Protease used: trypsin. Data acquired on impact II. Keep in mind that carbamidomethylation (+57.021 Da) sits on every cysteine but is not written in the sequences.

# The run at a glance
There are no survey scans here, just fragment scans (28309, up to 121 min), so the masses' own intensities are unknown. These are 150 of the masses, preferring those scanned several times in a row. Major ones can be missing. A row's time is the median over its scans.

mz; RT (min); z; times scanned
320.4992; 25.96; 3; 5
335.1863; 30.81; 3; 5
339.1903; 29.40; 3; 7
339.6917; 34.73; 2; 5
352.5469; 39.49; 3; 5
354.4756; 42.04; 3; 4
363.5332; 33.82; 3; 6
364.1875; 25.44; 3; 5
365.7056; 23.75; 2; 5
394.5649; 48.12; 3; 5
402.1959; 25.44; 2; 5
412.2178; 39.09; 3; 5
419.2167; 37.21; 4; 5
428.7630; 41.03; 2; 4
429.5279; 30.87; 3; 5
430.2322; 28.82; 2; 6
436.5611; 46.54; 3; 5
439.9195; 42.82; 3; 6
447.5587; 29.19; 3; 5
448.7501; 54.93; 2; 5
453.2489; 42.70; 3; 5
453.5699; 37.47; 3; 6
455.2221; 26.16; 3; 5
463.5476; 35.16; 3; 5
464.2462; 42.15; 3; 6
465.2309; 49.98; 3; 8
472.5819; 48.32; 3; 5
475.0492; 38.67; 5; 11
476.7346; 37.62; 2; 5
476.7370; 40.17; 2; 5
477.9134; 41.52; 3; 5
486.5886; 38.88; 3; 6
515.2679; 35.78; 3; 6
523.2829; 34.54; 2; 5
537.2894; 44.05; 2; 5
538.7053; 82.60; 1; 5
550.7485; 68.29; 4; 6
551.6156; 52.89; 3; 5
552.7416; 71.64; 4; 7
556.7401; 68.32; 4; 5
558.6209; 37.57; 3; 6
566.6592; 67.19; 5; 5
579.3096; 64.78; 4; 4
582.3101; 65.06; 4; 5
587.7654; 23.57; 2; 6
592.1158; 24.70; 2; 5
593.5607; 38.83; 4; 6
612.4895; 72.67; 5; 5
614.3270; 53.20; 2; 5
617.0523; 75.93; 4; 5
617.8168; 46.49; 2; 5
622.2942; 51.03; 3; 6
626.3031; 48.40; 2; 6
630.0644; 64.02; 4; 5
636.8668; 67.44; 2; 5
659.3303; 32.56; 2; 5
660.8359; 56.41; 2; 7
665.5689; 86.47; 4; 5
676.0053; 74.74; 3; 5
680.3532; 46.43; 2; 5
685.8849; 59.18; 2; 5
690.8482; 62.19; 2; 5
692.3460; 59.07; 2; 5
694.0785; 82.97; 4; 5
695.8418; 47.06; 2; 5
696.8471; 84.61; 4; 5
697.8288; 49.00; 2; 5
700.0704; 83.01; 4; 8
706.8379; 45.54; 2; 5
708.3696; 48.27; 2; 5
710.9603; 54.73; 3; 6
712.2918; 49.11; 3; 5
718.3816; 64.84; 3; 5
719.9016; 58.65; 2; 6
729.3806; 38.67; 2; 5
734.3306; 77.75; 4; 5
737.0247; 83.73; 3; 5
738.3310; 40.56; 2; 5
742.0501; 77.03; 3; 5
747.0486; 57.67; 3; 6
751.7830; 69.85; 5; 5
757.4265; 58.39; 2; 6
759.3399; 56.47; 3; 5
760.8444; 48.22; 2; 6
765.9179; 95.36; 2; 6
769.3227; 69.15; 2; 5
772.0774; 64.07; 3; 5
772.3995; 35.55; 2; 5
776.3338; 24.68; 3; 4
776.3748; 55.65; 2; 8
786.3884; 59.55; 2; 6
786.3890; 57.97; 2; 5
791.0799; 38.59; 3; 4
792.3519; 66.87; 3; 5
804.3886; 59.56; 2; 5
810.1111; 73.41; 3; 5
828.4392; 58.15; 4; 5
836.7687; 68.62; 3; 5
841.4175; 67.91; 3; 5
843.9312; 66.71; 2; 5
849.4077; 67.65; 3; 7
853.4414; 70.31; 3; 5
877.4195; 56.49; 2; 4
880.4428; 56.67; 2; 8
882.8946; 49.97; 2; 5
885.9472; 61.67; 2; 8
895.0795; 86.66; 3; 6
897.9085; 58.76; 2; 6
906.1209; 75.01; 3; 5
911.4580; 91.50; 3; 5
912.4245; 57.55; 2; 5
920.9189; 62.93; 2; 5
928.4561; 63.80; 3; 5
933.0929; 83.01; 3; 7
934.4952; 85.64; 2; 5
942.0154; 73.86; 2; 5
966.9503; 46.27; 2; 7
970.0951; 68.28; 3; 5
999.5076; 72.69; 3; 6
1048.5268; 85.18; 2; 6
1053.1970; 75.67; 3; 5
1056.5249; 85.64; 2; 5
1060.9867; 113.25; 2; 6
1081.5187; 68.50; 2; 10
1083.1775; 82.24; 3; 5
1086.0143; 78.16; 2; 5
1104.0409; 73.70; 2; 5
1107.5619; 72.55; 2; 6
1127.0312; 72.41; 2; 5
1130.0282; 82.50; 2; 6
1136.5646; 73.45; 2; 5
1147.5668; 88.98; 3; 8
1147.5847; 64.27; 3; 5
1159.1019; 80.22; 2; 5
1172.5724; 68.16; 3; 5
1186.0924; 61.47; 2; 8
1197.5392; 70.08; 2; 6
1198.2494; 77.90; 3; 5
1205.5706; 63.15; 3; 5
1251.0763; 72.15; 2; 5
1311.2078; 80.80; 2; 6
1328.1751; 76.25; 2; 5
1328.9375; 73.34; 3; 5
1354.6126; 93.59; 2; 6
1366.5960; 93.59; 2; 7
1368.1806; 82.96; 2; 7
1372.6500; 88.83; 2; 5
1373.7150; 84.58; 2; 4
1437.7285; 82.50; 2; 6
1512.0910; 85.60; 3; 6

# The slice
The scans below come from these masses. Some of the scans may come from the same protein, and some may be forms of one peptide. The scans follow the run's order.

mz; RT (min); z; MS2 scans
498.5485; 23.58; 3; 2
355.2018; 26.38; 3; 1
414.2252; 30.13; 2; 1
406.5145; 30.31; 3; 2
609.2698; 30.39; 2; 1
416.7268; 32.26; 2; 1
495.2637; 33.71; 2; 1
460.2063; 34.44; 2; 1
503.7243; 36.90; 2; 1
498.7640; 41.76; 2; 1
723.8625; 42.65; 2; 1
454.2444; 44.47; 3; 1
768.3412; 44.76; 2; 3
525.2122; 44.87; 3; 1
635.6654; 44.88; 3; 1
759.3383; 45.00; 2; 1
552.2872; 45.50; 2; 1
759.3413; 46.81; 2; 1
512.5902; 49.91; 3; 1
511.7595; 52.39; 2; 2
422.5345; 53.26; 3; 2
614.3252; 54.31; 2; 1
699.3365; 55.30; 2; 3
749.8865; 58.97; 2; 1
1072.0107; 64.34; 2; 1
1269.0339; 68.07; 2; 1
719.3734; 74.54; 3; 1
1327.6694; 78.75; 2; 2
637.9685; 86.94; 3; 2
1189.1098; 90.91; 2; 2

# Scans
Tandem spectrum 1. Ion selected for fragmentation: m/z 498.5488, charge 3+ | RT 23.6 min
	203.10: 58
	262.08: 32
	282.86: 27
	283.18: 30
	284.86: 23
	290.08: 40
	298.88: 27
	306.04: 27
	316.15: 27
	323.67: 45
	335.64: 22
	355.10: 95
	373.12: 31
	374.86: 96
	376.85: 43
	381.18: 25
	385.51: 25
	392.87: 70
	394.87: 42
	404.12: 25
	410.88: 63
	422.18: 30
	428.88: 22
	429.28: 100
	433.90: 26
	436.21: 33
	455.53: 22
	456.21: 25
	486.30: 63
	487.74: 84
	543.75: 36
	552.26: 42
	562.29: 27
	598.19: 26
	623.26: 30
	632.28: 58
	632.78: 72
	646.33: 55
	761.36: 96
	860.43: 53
Suggested sequence: ETCENVDCGPGKK
Confidence: very high
Ion assignments:
262.08: internal TC
283.18: internal PGK
290.08: internal CE
323.67: y6^2
373.12: b3-H2O
381.18: y7^2
404.12: internal CEN
429.28: y4
455.53: y12^3
486.30: y5
487.74: y9^2
543.75: y10-NH3^2
552.26: y10^2
623.26: y11-H2O^2
632.28: y11^2
646.33: y6
761.36: y7
860.43: y8

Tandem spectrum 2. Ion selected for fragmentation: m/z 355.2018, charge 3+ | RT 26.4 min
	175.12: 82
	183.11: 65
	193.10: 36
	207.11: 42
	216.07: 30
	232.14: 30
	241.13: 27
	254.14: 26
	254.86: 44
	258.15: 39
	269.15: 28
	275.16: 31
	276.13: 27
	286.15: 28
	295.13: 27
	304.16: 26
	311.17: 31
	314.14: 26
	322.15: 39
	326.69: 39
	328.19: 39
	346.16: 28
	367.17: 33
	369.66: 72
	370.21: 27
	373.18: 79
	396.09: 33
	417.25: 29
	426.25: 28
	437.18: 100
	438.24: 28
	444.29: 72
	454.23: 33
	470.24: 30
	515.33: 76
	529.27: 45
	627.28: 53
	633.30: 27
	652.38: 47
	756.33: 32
Suggested sequence: QVPSHAVVAR
Confidence: very high
Ion assignments:
175.12: y1
326.69: y6^2
328.19: y3-NH3
370.21: y7^2
444.29: y4
515.33: y5
652.38: y6

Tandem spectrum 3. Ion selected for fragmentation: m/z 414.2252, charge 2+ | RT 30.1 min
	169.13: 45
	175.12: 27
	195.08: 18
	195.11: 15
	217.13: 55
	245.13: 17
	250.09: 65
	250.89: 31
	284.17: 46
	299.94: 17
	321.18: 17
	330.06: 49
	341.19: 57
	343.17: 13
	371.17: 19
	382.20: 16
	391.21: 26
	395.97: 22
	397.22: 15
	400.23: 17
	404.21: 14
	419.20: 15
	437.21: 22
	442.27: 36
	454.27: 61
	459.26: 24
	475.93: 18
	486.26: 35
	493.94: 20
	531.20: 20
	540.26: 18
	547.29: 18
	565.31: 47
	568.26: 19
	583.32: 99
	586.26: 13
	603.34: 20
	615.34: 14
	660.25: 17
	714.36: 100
Suggested sequence: LMELGHK
Confidence: high
Ion assignments:
217.13: a2
245.13: b2
284.17: y2
341.19: y3
437.21: internal ELGH
454.27: y4
565.31: y5-H2O
583.32: y5
714.36: y6

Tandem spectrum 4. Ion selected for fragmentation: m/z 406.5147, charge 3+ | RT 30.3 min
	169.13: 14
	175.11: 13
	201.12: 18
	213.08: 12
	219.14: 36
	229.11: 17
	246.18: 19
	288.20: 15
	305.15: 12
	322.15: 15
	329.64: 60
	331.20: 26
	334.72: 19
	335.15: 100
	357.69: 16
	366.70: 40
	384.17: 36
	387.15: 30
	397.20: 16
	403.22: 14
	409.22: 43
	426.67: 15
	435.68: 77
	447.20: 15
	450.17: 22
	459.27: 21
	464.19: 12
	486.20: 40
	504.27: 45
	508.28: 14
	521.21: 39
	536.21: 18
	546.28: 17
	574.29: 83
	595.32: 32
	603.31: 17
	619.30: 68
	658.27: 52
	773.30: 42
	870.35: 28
Suggested sequence: FVTPDHADCR
Confidence: very high
Ion assignments:
219.14: a2
329.64: y5^2
335.15: y2
387.15: y6^2
426.67: y7-H2O^2
435.68: y7^2
450.17: y3
486.20: y8^2
521.21: y4
536.21: internal PDHAD
658.27: y5
773.30: y6
870.35: y7

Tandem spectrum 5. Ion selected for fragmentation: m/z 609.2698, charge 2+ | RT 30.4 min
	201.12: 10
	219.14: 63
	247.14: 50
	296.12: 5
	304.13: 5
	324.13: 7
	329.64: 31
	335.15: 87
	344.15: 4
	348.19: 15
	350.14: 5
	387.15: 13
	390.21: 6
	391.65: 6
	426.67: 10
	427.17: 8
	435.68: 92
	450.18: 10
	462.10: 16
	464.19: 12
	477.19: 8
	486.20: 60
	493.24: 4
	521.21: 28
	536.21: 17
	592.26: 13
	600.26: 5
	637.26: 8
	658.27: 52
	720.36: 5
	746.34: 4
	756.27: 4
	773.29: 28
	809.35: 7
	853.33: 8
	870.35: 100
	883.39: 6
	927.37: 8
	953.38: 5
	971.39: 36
The same neutral mass as scan 4, in a different charge state and at about the same time. Shared peaks include scan 4's y4, y5, y5^2, y6, y6^2, y7, y7^2 and y8^2.
Suggested sequence: FVTPDHADCR
Confidence: very high
Ion assignments:
219.14: a2
247.14: b2
324.13: internal DHA
329.64: y5^2
335.15: y2
348.19: b3
350.14: internal PDH
387.15: y6^2
426.67: y7-H2O^2
427.17: y7-NH3^2
435.68: y7^2
450.18: y3
477.19: y8-H2O^2
486.20: y8^2
521.21: y4
536.21: internal PDHAD
600.26: p-H2O^2
658.27: y5
756.27: y6-NH3
773.29: y6
870.35: y7
883.39: b8
953.38: y8-H2O
971.39: y8

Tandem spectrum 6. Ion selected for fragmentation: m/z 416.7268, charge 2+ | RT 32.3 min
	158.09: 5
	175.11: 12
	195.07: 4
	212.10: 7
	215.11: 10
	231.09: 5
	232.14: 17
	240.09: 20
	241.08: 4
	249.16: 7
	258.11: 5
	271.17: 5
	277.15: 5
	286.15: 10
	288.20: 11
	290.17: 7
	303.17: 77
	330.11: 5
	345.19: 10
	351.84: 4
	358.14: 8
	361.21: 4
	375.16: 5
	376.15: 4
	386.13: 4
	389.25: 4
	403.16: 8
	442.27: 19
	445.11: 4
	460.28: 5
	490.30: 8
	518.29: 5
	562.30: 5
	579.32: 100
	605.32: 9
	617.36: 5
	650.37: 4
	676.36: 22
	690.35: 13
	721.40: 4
Suggested sequence: no confident match

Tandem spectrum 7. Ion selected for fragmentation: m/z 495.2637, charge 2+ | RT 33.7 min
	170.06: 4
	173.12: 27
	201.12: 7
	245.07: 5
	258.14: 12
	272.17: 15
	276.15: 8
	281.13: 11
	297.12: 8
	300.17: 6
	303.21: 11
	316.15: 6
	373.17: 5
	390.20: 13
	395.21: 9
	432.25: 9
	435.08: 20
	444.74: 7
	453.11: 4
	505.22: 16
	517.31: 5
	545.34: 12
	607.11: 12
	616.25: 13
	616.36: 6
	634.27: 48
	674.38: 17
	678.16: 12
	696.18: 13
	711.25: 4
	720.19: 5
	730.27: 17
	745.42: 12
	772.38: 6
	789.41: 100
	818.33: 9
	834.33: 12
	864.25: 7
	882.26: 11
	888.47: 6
Suggested sequence: TVEDEKLR
Confidence: very low
Ion assignments:
201.12: b2
373.17: internal DEK
395.21: y6^2
444.74: y7^2
545.34: y4
772.38: y6-NH3
789.41: y6
888.47: y7

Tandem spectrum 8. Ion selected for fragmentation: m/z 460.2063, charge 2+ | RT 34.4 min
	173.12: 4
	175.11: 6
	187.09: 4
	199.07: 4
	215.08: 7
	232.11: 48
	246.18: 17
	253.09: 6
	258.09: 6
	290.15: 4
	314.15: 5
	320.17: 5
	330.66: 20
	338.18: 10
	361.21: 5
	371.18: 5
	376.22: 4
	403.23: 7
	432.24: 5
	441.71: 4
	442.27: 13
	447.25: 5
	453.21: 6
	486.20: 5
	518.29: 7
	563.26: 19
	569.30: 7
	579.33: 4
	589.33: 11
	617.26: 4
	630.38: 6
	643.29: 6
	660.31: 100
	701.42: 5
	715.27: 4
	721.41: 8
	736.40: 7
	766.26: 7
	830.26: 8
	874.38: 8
Suggested sequence: CVPCIDR
Confidence: very high
Ion assignments:
258.09: internal PC
290.15: y2
330.66: y5^2
371.18: internal PCI
403.23: y3
486.20: internal PCID
563.26: y4
643.29: y5-NH3
660.31: y5

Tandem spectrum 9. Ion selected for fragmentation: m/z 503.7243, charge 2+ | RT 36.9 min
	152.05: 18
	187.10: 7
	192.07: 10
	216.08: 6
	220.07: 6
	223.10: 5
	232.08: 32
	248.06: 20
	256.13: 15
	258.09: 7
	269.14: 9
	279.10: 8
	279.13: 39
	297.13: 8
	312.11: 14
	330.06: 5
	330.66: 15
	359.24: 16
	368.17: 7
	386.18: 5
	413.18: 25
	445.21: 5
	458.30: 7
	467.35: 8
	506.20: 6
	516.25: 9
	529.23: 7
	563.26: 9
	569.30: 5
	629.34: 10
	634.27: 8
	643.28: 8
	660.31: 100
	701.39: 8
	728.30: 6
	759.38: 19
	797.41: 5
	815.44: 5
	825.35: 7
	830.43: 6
Compared with scan 8, this peptide measures about 87.04 Da heavier. Recurring here: scan 8's y4, y5 and y5^2.
Suggested sequence: SCVPCIDR
Confidence: moderate
Ion assignments:
220.07: a2
330.66: y5^2
563.26: y4
643.28: y5-NH3
660.31: y5
759.38: y6

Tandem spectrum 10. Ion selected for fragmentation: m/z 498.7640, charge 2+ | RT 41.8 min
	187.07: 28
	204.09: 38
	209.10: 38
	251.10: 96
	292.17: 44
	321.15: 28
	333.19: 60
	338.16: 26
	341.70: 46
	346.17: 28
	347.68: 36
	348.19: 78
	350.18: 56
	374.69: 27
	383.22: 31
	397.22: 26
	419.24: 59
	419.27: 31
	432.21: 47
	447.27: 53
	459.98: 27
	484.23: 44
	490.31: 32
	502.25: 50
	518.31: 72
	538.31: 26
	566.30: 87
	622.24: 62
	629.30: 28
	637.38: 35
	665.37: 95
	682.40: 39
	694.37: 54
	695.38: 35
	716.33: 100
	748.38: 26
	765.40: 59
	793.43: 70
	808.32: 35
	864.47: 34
Suggested sequence: VPLHAFQAN
Confidence: high
Ion assignments:
187.07: y2-NH3
204.09: y2
333.19: b6^2
397.22: b7^2
419.24: internal PLHA
419.27: a4
447.27: b4
484.23: internal HAFQ
490.31: a5
518.31: b5
566.30: internal PLHAF
637.38: a6
665.37: b6
694.37: internal PLHAFQ
793.43: b7
864.47: b8

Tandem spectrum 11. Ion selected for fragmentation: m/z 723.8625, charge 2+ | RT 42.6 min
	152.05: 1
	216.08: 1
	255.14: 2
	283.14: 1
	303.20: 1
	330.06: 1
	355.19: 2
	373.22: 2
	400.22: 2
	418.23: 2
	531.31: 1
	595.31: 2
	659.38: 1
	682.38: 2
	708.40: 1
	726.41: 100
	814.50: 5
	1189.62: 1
Suggested sequence: EQPELQVQYQGK
Confidence: low
Ion assignments:
595.31: y10^2
1189.62: y10

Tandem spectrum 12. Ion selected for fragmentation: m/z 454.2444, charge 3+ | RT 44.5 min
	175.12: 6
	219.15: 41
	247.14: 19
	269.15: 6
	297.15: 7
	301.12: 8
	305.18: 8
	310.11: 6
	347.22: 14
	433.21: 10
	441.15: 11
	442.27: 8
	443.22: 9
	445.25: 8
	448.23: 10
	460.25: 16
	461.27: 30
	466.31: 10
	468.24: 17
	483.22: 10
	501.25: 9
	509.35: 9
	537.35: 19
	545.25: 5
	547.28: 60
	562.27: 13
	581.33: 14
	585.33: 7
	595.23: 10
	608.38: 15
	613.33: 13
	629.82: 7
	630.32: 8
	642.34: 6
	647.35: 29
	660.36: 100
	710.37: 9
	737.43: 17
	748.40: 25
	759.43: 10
Suggested sequence: KANEGLTWNSLK
Confidence: high
Ion assignments:
297.15: b3-NH3
347.22: y3
443.22: b4
461.27: y4
483.22: b5-NH3
501.25: internal WNSL
585.33: a6
613.33: b6
630.32: y5-NH3
647.35: y5
748.40: y6

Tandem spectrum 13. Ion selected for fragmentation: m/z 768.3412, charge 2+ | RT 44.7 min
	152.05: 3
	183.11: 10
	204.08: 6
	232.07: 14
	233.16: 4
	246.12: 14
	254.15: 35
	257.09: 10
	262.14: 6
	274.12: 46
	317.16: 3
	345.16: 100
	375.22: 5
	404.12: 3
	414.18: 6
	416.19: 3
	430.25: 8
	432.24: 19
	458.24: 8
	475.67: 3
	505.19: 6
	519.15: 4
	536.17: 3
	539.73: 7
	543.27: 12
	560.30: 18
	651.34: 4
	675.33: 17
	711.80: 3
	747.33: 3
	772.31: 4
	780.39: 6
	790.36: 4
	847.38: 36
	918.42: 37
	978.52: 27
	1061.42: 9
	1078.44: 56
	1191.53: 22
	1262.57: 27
Suggested sequence: LCALCAGDDQGLDK
Confidence: very high
Ion assignments:
232.07: internal CA
246.12: a2
262.14: y2
274.12: b2
317.16: a3
345.16: b3
375.22: y3
404.12: internal CAGD
430.25: a4
432.24: y4
458.24: b4
505.19: internal CALC
539.73: y10^2
543.27: y5-NH3
560.30: y5
675.33: y6
711.80: y13^2
790.36: y7
847.38: y8
918.42: y9
1061.42: y10-NH3
1078.44: y10
1191.53: y11
1262.57: y12

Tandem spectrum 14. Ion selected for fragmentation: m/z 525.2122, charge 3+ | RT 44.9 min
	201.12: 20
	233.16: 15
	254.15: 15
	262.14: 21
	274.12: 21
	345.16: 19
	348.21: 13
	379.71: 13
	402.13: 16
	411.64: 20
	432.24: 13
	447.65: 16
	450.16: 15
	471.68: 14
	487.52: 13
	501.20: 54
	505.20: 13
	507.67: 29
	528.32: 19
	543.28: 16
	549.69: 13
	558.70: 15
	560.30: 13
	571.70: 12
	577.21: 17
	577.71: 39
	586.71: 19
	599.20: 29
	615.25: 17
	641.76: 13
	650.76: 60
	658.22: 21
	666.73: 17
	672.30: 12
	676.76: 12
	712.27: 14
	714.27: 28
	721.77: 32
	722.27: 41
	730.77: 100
Relative to scan 13, this peptide measures about 37.95 Da heavier. Recurring here: scan 13's b2, b3, y2, y4 and y5. Moved by the same mass, divided by the ion's charge: that scan's y10^2 to 558.70, y13^2 to 730.77.
Suggested sequence: LCALCAGDDQGLDK + a calcium ion in place of two protons (+37.947 Da) (site open)
Confidence: high
Ion assignments:
262.14: y2
274.12: b2
345.16: b3
432.24: y4
487.52: y13^3
543.28: y5-NH3
549.69: y10-H2O^2
558.70: y10^2
560.30: y5
615.25: y11^2
641.76: y12-H2O^2
650.76: y12^2
721.77: y13-H2O^2
722.27: y13-NH3^2
730.77: y13^2

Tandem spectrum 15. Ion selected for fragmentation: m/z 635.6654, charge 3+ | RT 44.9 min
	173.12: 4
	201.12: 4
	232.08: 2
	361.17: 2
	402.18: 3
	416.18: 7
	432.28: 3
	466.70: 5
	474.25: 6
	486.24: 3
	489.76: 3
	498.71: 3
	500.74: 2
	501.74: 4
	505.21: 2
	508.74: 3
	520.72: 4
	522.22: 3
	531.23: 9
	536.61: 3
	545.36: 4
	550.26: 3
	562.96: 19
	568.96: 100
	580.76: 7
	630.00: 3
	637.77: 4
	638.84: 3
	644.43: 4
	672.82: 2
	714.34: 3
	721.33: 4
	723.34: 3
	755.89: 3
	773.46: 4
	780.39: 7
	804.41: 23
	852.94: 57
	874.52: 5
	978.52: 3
Suggested sequence: VTPPGPHCGQTEVIATLK
Confidence: high
Ion assignments:
416.18: internal GQTE
432.28: y4
536.61: y15^3
545.36: y5
568.96: y16^3
630.00: p-NH3^3
644.43: y6
755.89: y14^2
804.41: y15^2
852.94: y16^2
874.52: y8

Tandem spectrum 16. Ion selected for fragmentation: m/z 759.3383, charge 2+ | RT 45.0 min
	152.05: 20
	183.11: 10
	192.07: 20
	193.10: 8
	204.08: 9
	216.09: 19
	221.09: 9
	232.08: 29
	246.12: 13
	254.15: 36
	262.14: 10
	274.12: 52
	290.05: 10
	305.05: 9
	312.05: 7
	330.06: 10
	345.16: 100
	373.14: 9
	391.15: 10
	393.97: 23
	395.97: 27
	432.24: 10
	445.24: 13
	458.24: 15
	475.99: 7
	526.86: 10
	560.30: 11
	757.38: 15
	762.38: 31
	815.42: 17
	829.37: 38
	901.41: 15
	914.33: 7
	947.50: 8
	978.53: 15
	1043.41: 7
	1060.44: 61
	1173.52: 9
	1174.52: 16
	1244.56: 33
Suggested sequence: LCALCAGD(-h2o)DQGLDK
Confidence: low
Next best: LCALCAGDD(-h2o)QGLDK, low
Same sequence; the site is what is uncertain.
Ion assignments (best match):
246.12: a2
262.14: y2
274.12: b2
345.16: b3
432.24: y4
458.24: b4
560.30: y5
829.37: y8
1043.41: y10-NH3
1060.44: y10
1173.52: y11
1244.56: y12

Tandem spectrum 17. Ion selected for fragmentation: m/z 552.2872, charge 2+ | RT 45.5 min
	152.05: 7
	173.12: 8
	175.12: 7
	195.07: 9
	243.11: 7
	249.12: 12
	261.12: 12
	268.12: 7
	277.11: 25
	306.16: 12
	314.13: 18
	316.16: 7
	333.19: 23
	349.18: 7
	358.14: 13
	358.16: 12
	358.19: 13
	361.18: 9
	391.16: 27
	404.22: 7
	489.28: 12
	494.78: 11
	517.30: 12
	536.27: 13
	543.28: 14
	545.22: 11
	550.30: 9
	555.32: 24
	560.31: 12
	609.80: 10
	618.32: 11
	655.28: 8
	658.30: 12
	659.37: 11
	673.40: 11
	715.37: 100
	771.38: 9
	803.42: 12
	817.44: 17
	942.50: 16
Suggested sequence: DGKEDLIWK
Confidence: very high
Ion assignments:
316.16: y2-NH3
333.19: y2
494.78: y8^2
543.28: p-H2O^2
545.22: b5
658.30: b6
771.38: b7
803.42: y6

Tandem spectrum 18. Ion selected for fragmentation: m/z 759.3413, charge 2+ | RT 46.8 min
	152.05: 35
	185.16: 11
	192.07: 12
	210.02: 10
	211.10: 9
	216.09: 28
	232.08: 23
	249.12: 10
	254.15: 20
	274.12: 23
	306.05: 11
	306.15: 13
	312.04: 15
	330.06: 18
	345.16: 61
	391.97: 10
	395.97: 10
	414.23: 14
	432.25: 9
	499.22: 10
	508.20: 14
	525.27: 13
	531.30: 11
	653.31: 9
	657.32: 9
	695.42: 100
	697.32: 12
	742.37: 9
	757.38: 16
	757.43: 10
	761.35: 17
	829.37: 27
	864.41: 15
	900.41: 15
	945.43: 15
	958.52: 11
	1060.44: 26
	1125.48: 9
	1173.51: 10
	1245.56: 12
Relative to scan 13, this peptide measures about 18.00 Da lighter. The peaks in common include scan 13's b2 and b3. Shifted by that mass: that scan's y6 to 657.32, y8 to 829.37, y9 to 900.41, y10 to 1060.44, y11 to 1173.51.
Suggested sequence: LCALCAGDDQGLD(-h2o)K
Confidence: high
Ion assignments:
274.12: b2
345.16: b3
414.23: y4
525.27: y5-NH3
657.32: y6
829.37: y8
900.41: y9
1060.44: y10
1173.51: y11

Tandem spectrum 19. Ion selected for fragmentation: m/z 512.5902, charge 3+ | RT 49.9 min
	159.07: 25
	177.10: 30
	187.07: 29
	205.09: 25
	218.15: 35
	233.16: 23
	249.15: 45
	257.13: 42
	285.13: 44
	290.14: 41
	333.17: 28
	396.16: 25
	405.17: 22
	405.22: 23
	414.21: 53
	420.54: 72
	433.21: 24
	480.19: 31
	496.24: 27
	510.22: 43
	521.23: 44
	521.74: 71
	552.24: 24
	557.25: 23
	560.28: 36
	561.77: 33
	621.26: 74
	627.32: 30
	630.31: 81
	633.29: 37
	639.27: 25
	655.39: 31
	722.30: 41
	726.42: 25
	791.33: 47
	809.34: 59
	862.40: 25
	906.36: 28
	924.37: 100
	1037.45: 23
Suggested sequence: YIHFLTQHYDAK
Confidence: very high
Ion assignments:
218.15: y2
249.15: a2
333.17: y3
414.21: b3
420.54: y10^3
496.24: y4
561.77: y9^2
630.31: y10^2
633.29: y5
862.40: y7

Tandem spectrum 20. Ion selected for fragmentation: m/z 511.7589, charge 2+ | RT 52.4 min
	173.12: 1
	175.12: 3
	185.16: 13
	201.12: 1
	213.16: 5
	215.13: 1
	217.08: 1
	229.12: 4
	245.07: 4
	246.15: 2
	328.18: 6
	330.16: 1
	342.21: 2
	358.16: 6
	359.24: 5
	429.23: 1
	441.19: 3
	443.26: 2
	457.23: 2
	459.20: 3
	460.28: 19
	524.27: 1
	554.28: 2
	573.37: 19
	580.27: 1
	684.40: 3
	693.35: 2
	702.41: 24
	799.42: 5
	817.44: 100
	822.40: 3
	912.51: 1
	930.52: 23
Suggested sequence: ESLLEEFR
Confidence: low
Next best: TVEELEFR, very low
More than one peptide fits the precursor and some of the fragments.
Ion assignments (best match):
217.08: b2
330.16: b3
443.26: b4
554.28: b5-H2O
580.27: y4
693.35: y5

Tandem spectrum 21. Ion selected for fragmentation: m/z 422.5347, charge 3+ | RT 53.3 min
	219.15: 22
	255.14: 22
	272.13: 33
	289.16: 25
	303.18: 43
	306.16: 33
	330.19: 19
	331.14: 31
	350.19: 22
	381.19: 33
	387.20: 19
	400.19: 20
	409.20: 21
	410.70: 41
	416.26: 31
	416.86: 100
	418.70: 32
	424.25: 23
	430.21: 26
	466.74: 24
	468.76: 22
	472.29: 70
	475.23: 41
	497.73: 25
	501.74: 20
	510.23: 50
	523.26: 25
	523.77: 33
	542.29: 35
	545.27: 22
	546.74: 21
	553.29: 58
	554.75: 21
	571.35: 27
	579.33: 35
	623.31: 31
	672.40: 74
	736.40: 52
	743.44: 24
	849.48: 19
Suggested sequence: unknown

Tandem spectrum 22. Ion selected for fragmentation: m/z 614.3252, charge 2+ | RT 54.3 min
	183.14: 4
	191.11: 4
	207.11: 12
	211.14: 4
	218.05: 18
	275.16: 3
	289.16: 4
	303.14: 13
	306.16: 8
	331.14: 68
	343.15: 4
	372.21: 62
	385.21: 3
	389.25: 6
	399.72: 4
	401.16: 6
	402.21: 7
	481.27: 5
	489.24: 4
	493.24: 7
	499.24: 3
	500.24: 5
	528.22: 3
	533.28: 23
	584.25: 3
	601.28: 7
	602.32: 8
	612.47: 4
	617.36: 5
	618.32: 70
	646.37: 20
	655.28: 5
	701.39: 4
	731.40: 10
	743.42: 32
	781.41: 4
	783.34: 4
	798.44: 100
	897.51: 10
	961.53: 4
Suggested sequence: CGLVPVLAENR
Confidence: very high
Ion assignments:
218.05: b2
289.16: y2
303.14: a3
331.14: b3
399.72: y7^2
489.24: y4
602.32: y5
701.39: y6
781.41: y7-NH3
798.44: y7
897.51: y8

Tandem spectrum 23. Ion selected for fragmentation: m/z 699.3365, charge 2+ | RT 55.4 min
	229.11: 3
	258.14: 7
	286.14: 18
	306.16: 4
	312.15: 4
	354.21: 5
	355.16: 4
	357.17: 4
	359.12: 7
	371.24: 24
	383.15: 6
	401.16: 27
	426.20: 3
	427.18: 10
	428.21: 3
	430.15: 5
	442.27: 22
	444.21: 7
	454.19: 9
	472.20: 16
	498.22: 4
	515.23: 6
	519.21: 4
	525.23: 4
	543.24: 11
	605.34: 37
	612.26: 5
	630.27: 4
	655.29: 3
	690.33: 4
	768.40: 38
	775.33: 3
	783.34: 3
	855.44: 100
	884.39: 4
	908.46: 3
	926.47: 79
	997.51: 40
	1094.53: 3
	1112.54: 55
Suggested sequence: unassigned

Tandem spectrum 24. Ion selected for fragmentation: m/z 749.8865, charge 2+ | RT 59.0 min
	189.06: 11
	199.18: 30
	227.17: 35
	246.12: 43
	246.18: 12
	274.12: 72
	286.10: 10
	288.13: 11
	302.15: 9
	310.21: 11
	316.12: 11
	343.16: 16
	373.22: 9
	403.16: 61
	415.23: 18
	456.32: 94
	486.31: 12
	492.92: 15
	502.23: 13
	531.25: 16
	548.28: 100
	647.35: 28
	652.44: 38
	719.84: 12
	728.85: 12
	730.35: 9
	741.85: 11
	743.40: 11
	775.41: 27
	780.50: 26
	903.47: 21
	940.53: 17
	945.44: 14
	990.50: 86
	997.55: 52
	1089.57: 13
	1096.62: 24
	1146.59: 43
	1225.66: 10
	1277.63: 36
Suggested sequence: SWEVGCGAPVPLVK
Confidence: very high
Ion assignments:
246.12: a2
246.18: y2
274.12: b2
310.21: internal VPL
403.16: b3
456.32: y4
502.23: b4
652.44: y6
780.50: y8
940.53: y9
997.55: y10
1096.62: y11
1225.66: y12

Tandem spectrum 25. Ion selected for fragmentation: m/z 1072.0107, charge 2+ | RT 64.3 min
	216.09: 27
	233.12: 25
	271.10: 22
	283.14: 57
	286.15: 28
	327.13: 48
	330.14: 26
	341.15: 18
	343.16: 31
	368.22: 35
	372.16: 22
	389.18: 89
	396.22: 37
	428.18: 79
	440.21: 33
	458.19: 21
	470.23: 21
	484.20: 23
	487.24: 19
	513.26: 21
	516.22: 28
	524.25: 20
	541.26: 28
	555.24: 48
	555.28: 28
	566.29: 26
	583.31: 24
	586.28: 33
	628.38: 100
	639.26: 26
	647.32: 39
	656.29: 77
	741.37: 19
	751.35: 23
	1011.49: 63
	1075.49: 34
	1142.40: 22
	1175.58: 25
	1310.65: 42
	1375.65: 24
Suggested sequence: TPDNIDIWIGGNAEPM(ox)VER
Confidence: high
Ion assignments:
286.15: y2-H2O
327.13: internal PDN
428.18: b4
440.21: internal PDNI
458.19: internal DNID
541.26: b5
555.24: internal PDNID
583.31: y5-CH4SO
586.28: y11-NH3^2
639.26: b6-NH3
647.32: y5
656.29: b6
751.35: b7-H2O
1011.49: y10-CH4SO
1075.49: y10
1310.65: y12-CH4SO

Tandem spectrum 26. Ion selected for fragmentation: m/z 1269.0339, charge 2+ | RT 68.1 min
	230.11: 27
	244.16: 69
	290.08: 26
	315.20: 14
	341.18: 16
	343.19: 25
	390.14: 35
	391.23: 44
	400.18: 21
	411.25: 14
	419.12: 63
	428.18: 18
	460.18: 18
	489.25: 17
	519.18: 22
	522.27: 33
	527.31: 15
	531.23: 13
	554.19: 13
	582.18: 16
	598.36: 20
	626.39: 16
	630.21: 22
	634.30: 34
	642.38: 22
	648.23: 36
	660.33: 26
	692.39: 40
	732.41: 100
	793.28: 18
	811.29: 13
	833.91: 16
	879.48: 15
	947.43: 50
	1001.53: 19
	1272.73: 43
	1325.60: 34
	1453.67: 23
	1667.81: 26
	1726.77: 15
Suggested sequence: TQCEEYCIQGDNCFPIMFPK
Confidence: very high
Ion assignments:
230.11: b2
244.16: y2
390.14: b3
391.23: y3
419.12: internal CEE
489.25: internal FPIM
519.18: b4
522.27: y4
582.18: internal CEEY
630.21: b5-H2O
648.23: b5
732.41: y6
793.28: b6-H2O
811.29: b6
879.48: y7
1325.60: y11
1453.67: y12
1726.77: y14

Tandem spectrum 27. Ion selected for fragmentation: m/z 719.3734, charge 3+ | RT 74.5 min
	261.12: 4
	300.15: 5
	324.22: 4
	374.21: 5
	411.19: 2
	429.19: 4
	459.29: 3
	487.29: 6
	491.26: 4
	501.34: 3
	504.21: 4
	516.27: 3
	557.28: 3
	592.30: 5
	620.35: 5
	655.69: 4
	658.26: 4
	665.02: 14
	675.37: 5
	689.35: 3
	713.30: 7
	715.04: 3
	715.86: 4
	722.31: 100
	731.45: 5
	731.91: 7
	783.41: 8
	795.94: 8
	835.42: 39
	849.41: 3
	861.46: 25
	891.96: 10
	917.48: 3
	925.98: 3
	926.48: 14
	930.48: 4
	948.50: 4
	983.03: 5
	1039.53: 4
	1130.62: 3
Suggested sequence: not identified

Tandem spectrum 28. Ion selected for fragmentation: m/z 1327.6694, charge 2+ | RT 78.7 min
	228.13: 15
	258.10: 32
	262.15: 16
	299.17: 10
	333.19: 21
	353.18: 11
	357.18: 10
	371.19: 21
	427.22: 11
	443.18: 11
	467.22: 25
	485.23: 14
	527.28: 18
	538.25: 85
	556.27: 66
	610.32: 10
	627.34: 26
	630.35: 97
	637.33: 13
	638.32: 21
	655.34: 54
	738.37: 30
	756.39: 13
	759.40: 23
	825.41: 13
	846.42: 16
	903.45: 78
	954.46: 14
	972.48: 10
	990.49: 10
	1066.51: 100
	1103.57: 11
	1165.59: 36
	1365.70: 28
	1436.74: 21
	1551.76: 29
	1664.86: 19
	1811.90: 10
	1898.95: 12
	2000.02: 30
Suggested sequence: EQINAVTSFLDASLVYGSEPSLASR
Confidence: very high
Ion assignments:
258.10: b2
262.15: y2
299.17: internal INA
333.19: y3
353.18: b3-H2O
371.19: b3
427.22: internal EPSL
467.22: b4-H2O
485.23: b4
538.25: b5-H2O
556.27: b5
630.35: y6
637.33: b6-H2O
638.32: b6-NH3
655.34: b6
738.37: b7-H2O
756.39: b7
759.40: y7
825.41: b8-H2O
846.42: y8
903.45: y9
972.48: b9-H2O
990.49: b9
1066.51: y10
1103.57: b10
1165.59: y11
1365.70: y13
1436.74: y14
1551.76: y15
1664.86: y16
1811.90: y17
1898.95: y18
2000.02: y19

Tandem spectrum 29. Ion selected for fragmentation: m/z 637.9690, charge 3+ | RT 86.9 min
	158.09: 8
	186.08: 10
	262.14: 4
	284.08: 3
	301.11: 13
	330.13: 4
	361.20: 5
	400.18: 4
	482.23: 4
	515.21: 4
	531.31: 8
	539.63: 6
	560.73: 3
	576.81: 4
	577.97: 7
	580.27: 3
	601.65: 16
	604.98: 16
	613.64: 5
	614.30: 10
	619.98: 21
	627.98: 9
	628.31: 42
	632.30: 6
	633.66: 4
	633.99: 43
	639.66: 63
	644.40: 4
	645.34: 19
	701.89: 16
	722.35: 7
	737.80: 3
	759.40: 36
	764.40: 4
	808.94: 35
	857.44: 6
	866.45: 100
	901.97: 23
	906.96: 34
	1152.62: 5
Suggested sequence: YSYKDTDEEVKEHLR
Confidence: low
Ion assignments:
628.31: y10^2
632.30: p-NH3^3

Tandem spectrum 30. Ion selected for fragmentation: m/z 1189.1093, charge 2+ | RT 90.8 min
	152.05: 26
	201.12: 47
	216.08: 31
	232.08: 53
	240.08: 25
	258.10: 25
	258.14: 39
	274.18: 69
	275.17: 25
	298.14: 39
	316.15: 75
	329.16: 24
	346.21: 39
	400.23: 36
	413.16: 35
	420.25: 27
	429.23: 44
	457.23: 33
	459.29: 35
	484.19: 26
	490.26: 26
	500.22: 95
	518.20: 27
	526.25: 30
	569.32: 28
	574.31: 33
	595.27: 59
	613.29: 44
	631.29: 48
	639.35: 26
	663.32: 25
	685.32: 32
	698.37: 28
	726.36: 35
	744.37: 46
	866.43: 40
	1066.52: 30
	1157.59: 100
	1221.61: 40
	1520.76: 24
Suggested sequence: SLDLDSIIAEVKAQYEEIANR
Confidence: high
Ion assignments:
201.12: b2
298.14: b3-H2O
316.15: b3
429.23: b4
457.23: internal LDLD
526.25: b5-H2O
631.29: b6
726.36: b7-H2O
744.37: b7
1221.61: y10
1520.76: y13

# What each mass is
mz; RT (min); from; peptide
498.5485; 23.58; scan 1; ETCENVDCGPGKK
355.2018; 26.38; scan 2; QVPSHAVVAR
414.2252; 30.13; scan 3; LMELGHK
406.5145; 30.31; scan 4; FVTPDHADCR
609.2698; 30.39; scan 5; FVTPDHADCR
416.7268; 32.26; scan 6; unknown
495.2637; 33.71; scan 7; TVEDEKLR (only a guess)
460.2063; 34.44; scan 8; CVPCIDR
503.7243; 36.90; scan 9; SCVPCIDR (uncertain)
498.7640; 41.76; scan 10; VPLHAFQAN
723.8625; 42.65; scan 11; EQPELQVQYQGK (uncertain)
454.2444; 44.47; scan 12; KANEGLTWNSLK
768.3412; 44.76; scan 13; LCALCAGDDQGLDK
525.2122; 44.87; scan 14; LCALCAGDDQGLDK and a calcium ion in place of two protons (+37.947 Da), position not fixed by the fragments
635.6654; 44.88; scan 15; VTPPGPHCGQTEVIATLK
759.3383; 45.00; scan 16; LCALCAGD(-h2o)DQGLDK (site uncertain)
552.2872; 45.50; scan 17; DGKEDLIWK
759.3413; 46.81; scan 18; LCALCAGDDQGLD(-h2o)K
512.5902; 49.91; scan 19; YIHFLTQHYDAK
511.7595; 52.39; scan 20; ESLLEEFR (only a guess)
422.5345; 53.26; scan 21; unknown
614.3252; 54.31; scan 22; CGLVPVLAENR
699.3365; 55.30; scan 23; unknown
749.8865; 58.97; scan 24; SWEVGCGAPVPLVK
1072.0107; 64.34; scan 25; TPDNIDIWIGGNAEPM(ox)VER
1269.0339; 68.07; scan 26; TQCEEYCIQGDNCFPIMFPK
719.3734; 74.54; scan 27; unknown
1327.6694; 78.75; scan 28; EQINAVTSFLDASLVYGSEPSLASR
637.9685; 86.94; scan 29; YSYKDTDEEVKEHLR (uncertain)
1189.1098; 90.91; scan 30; SLDLDSIIAEVKAQYEEIANR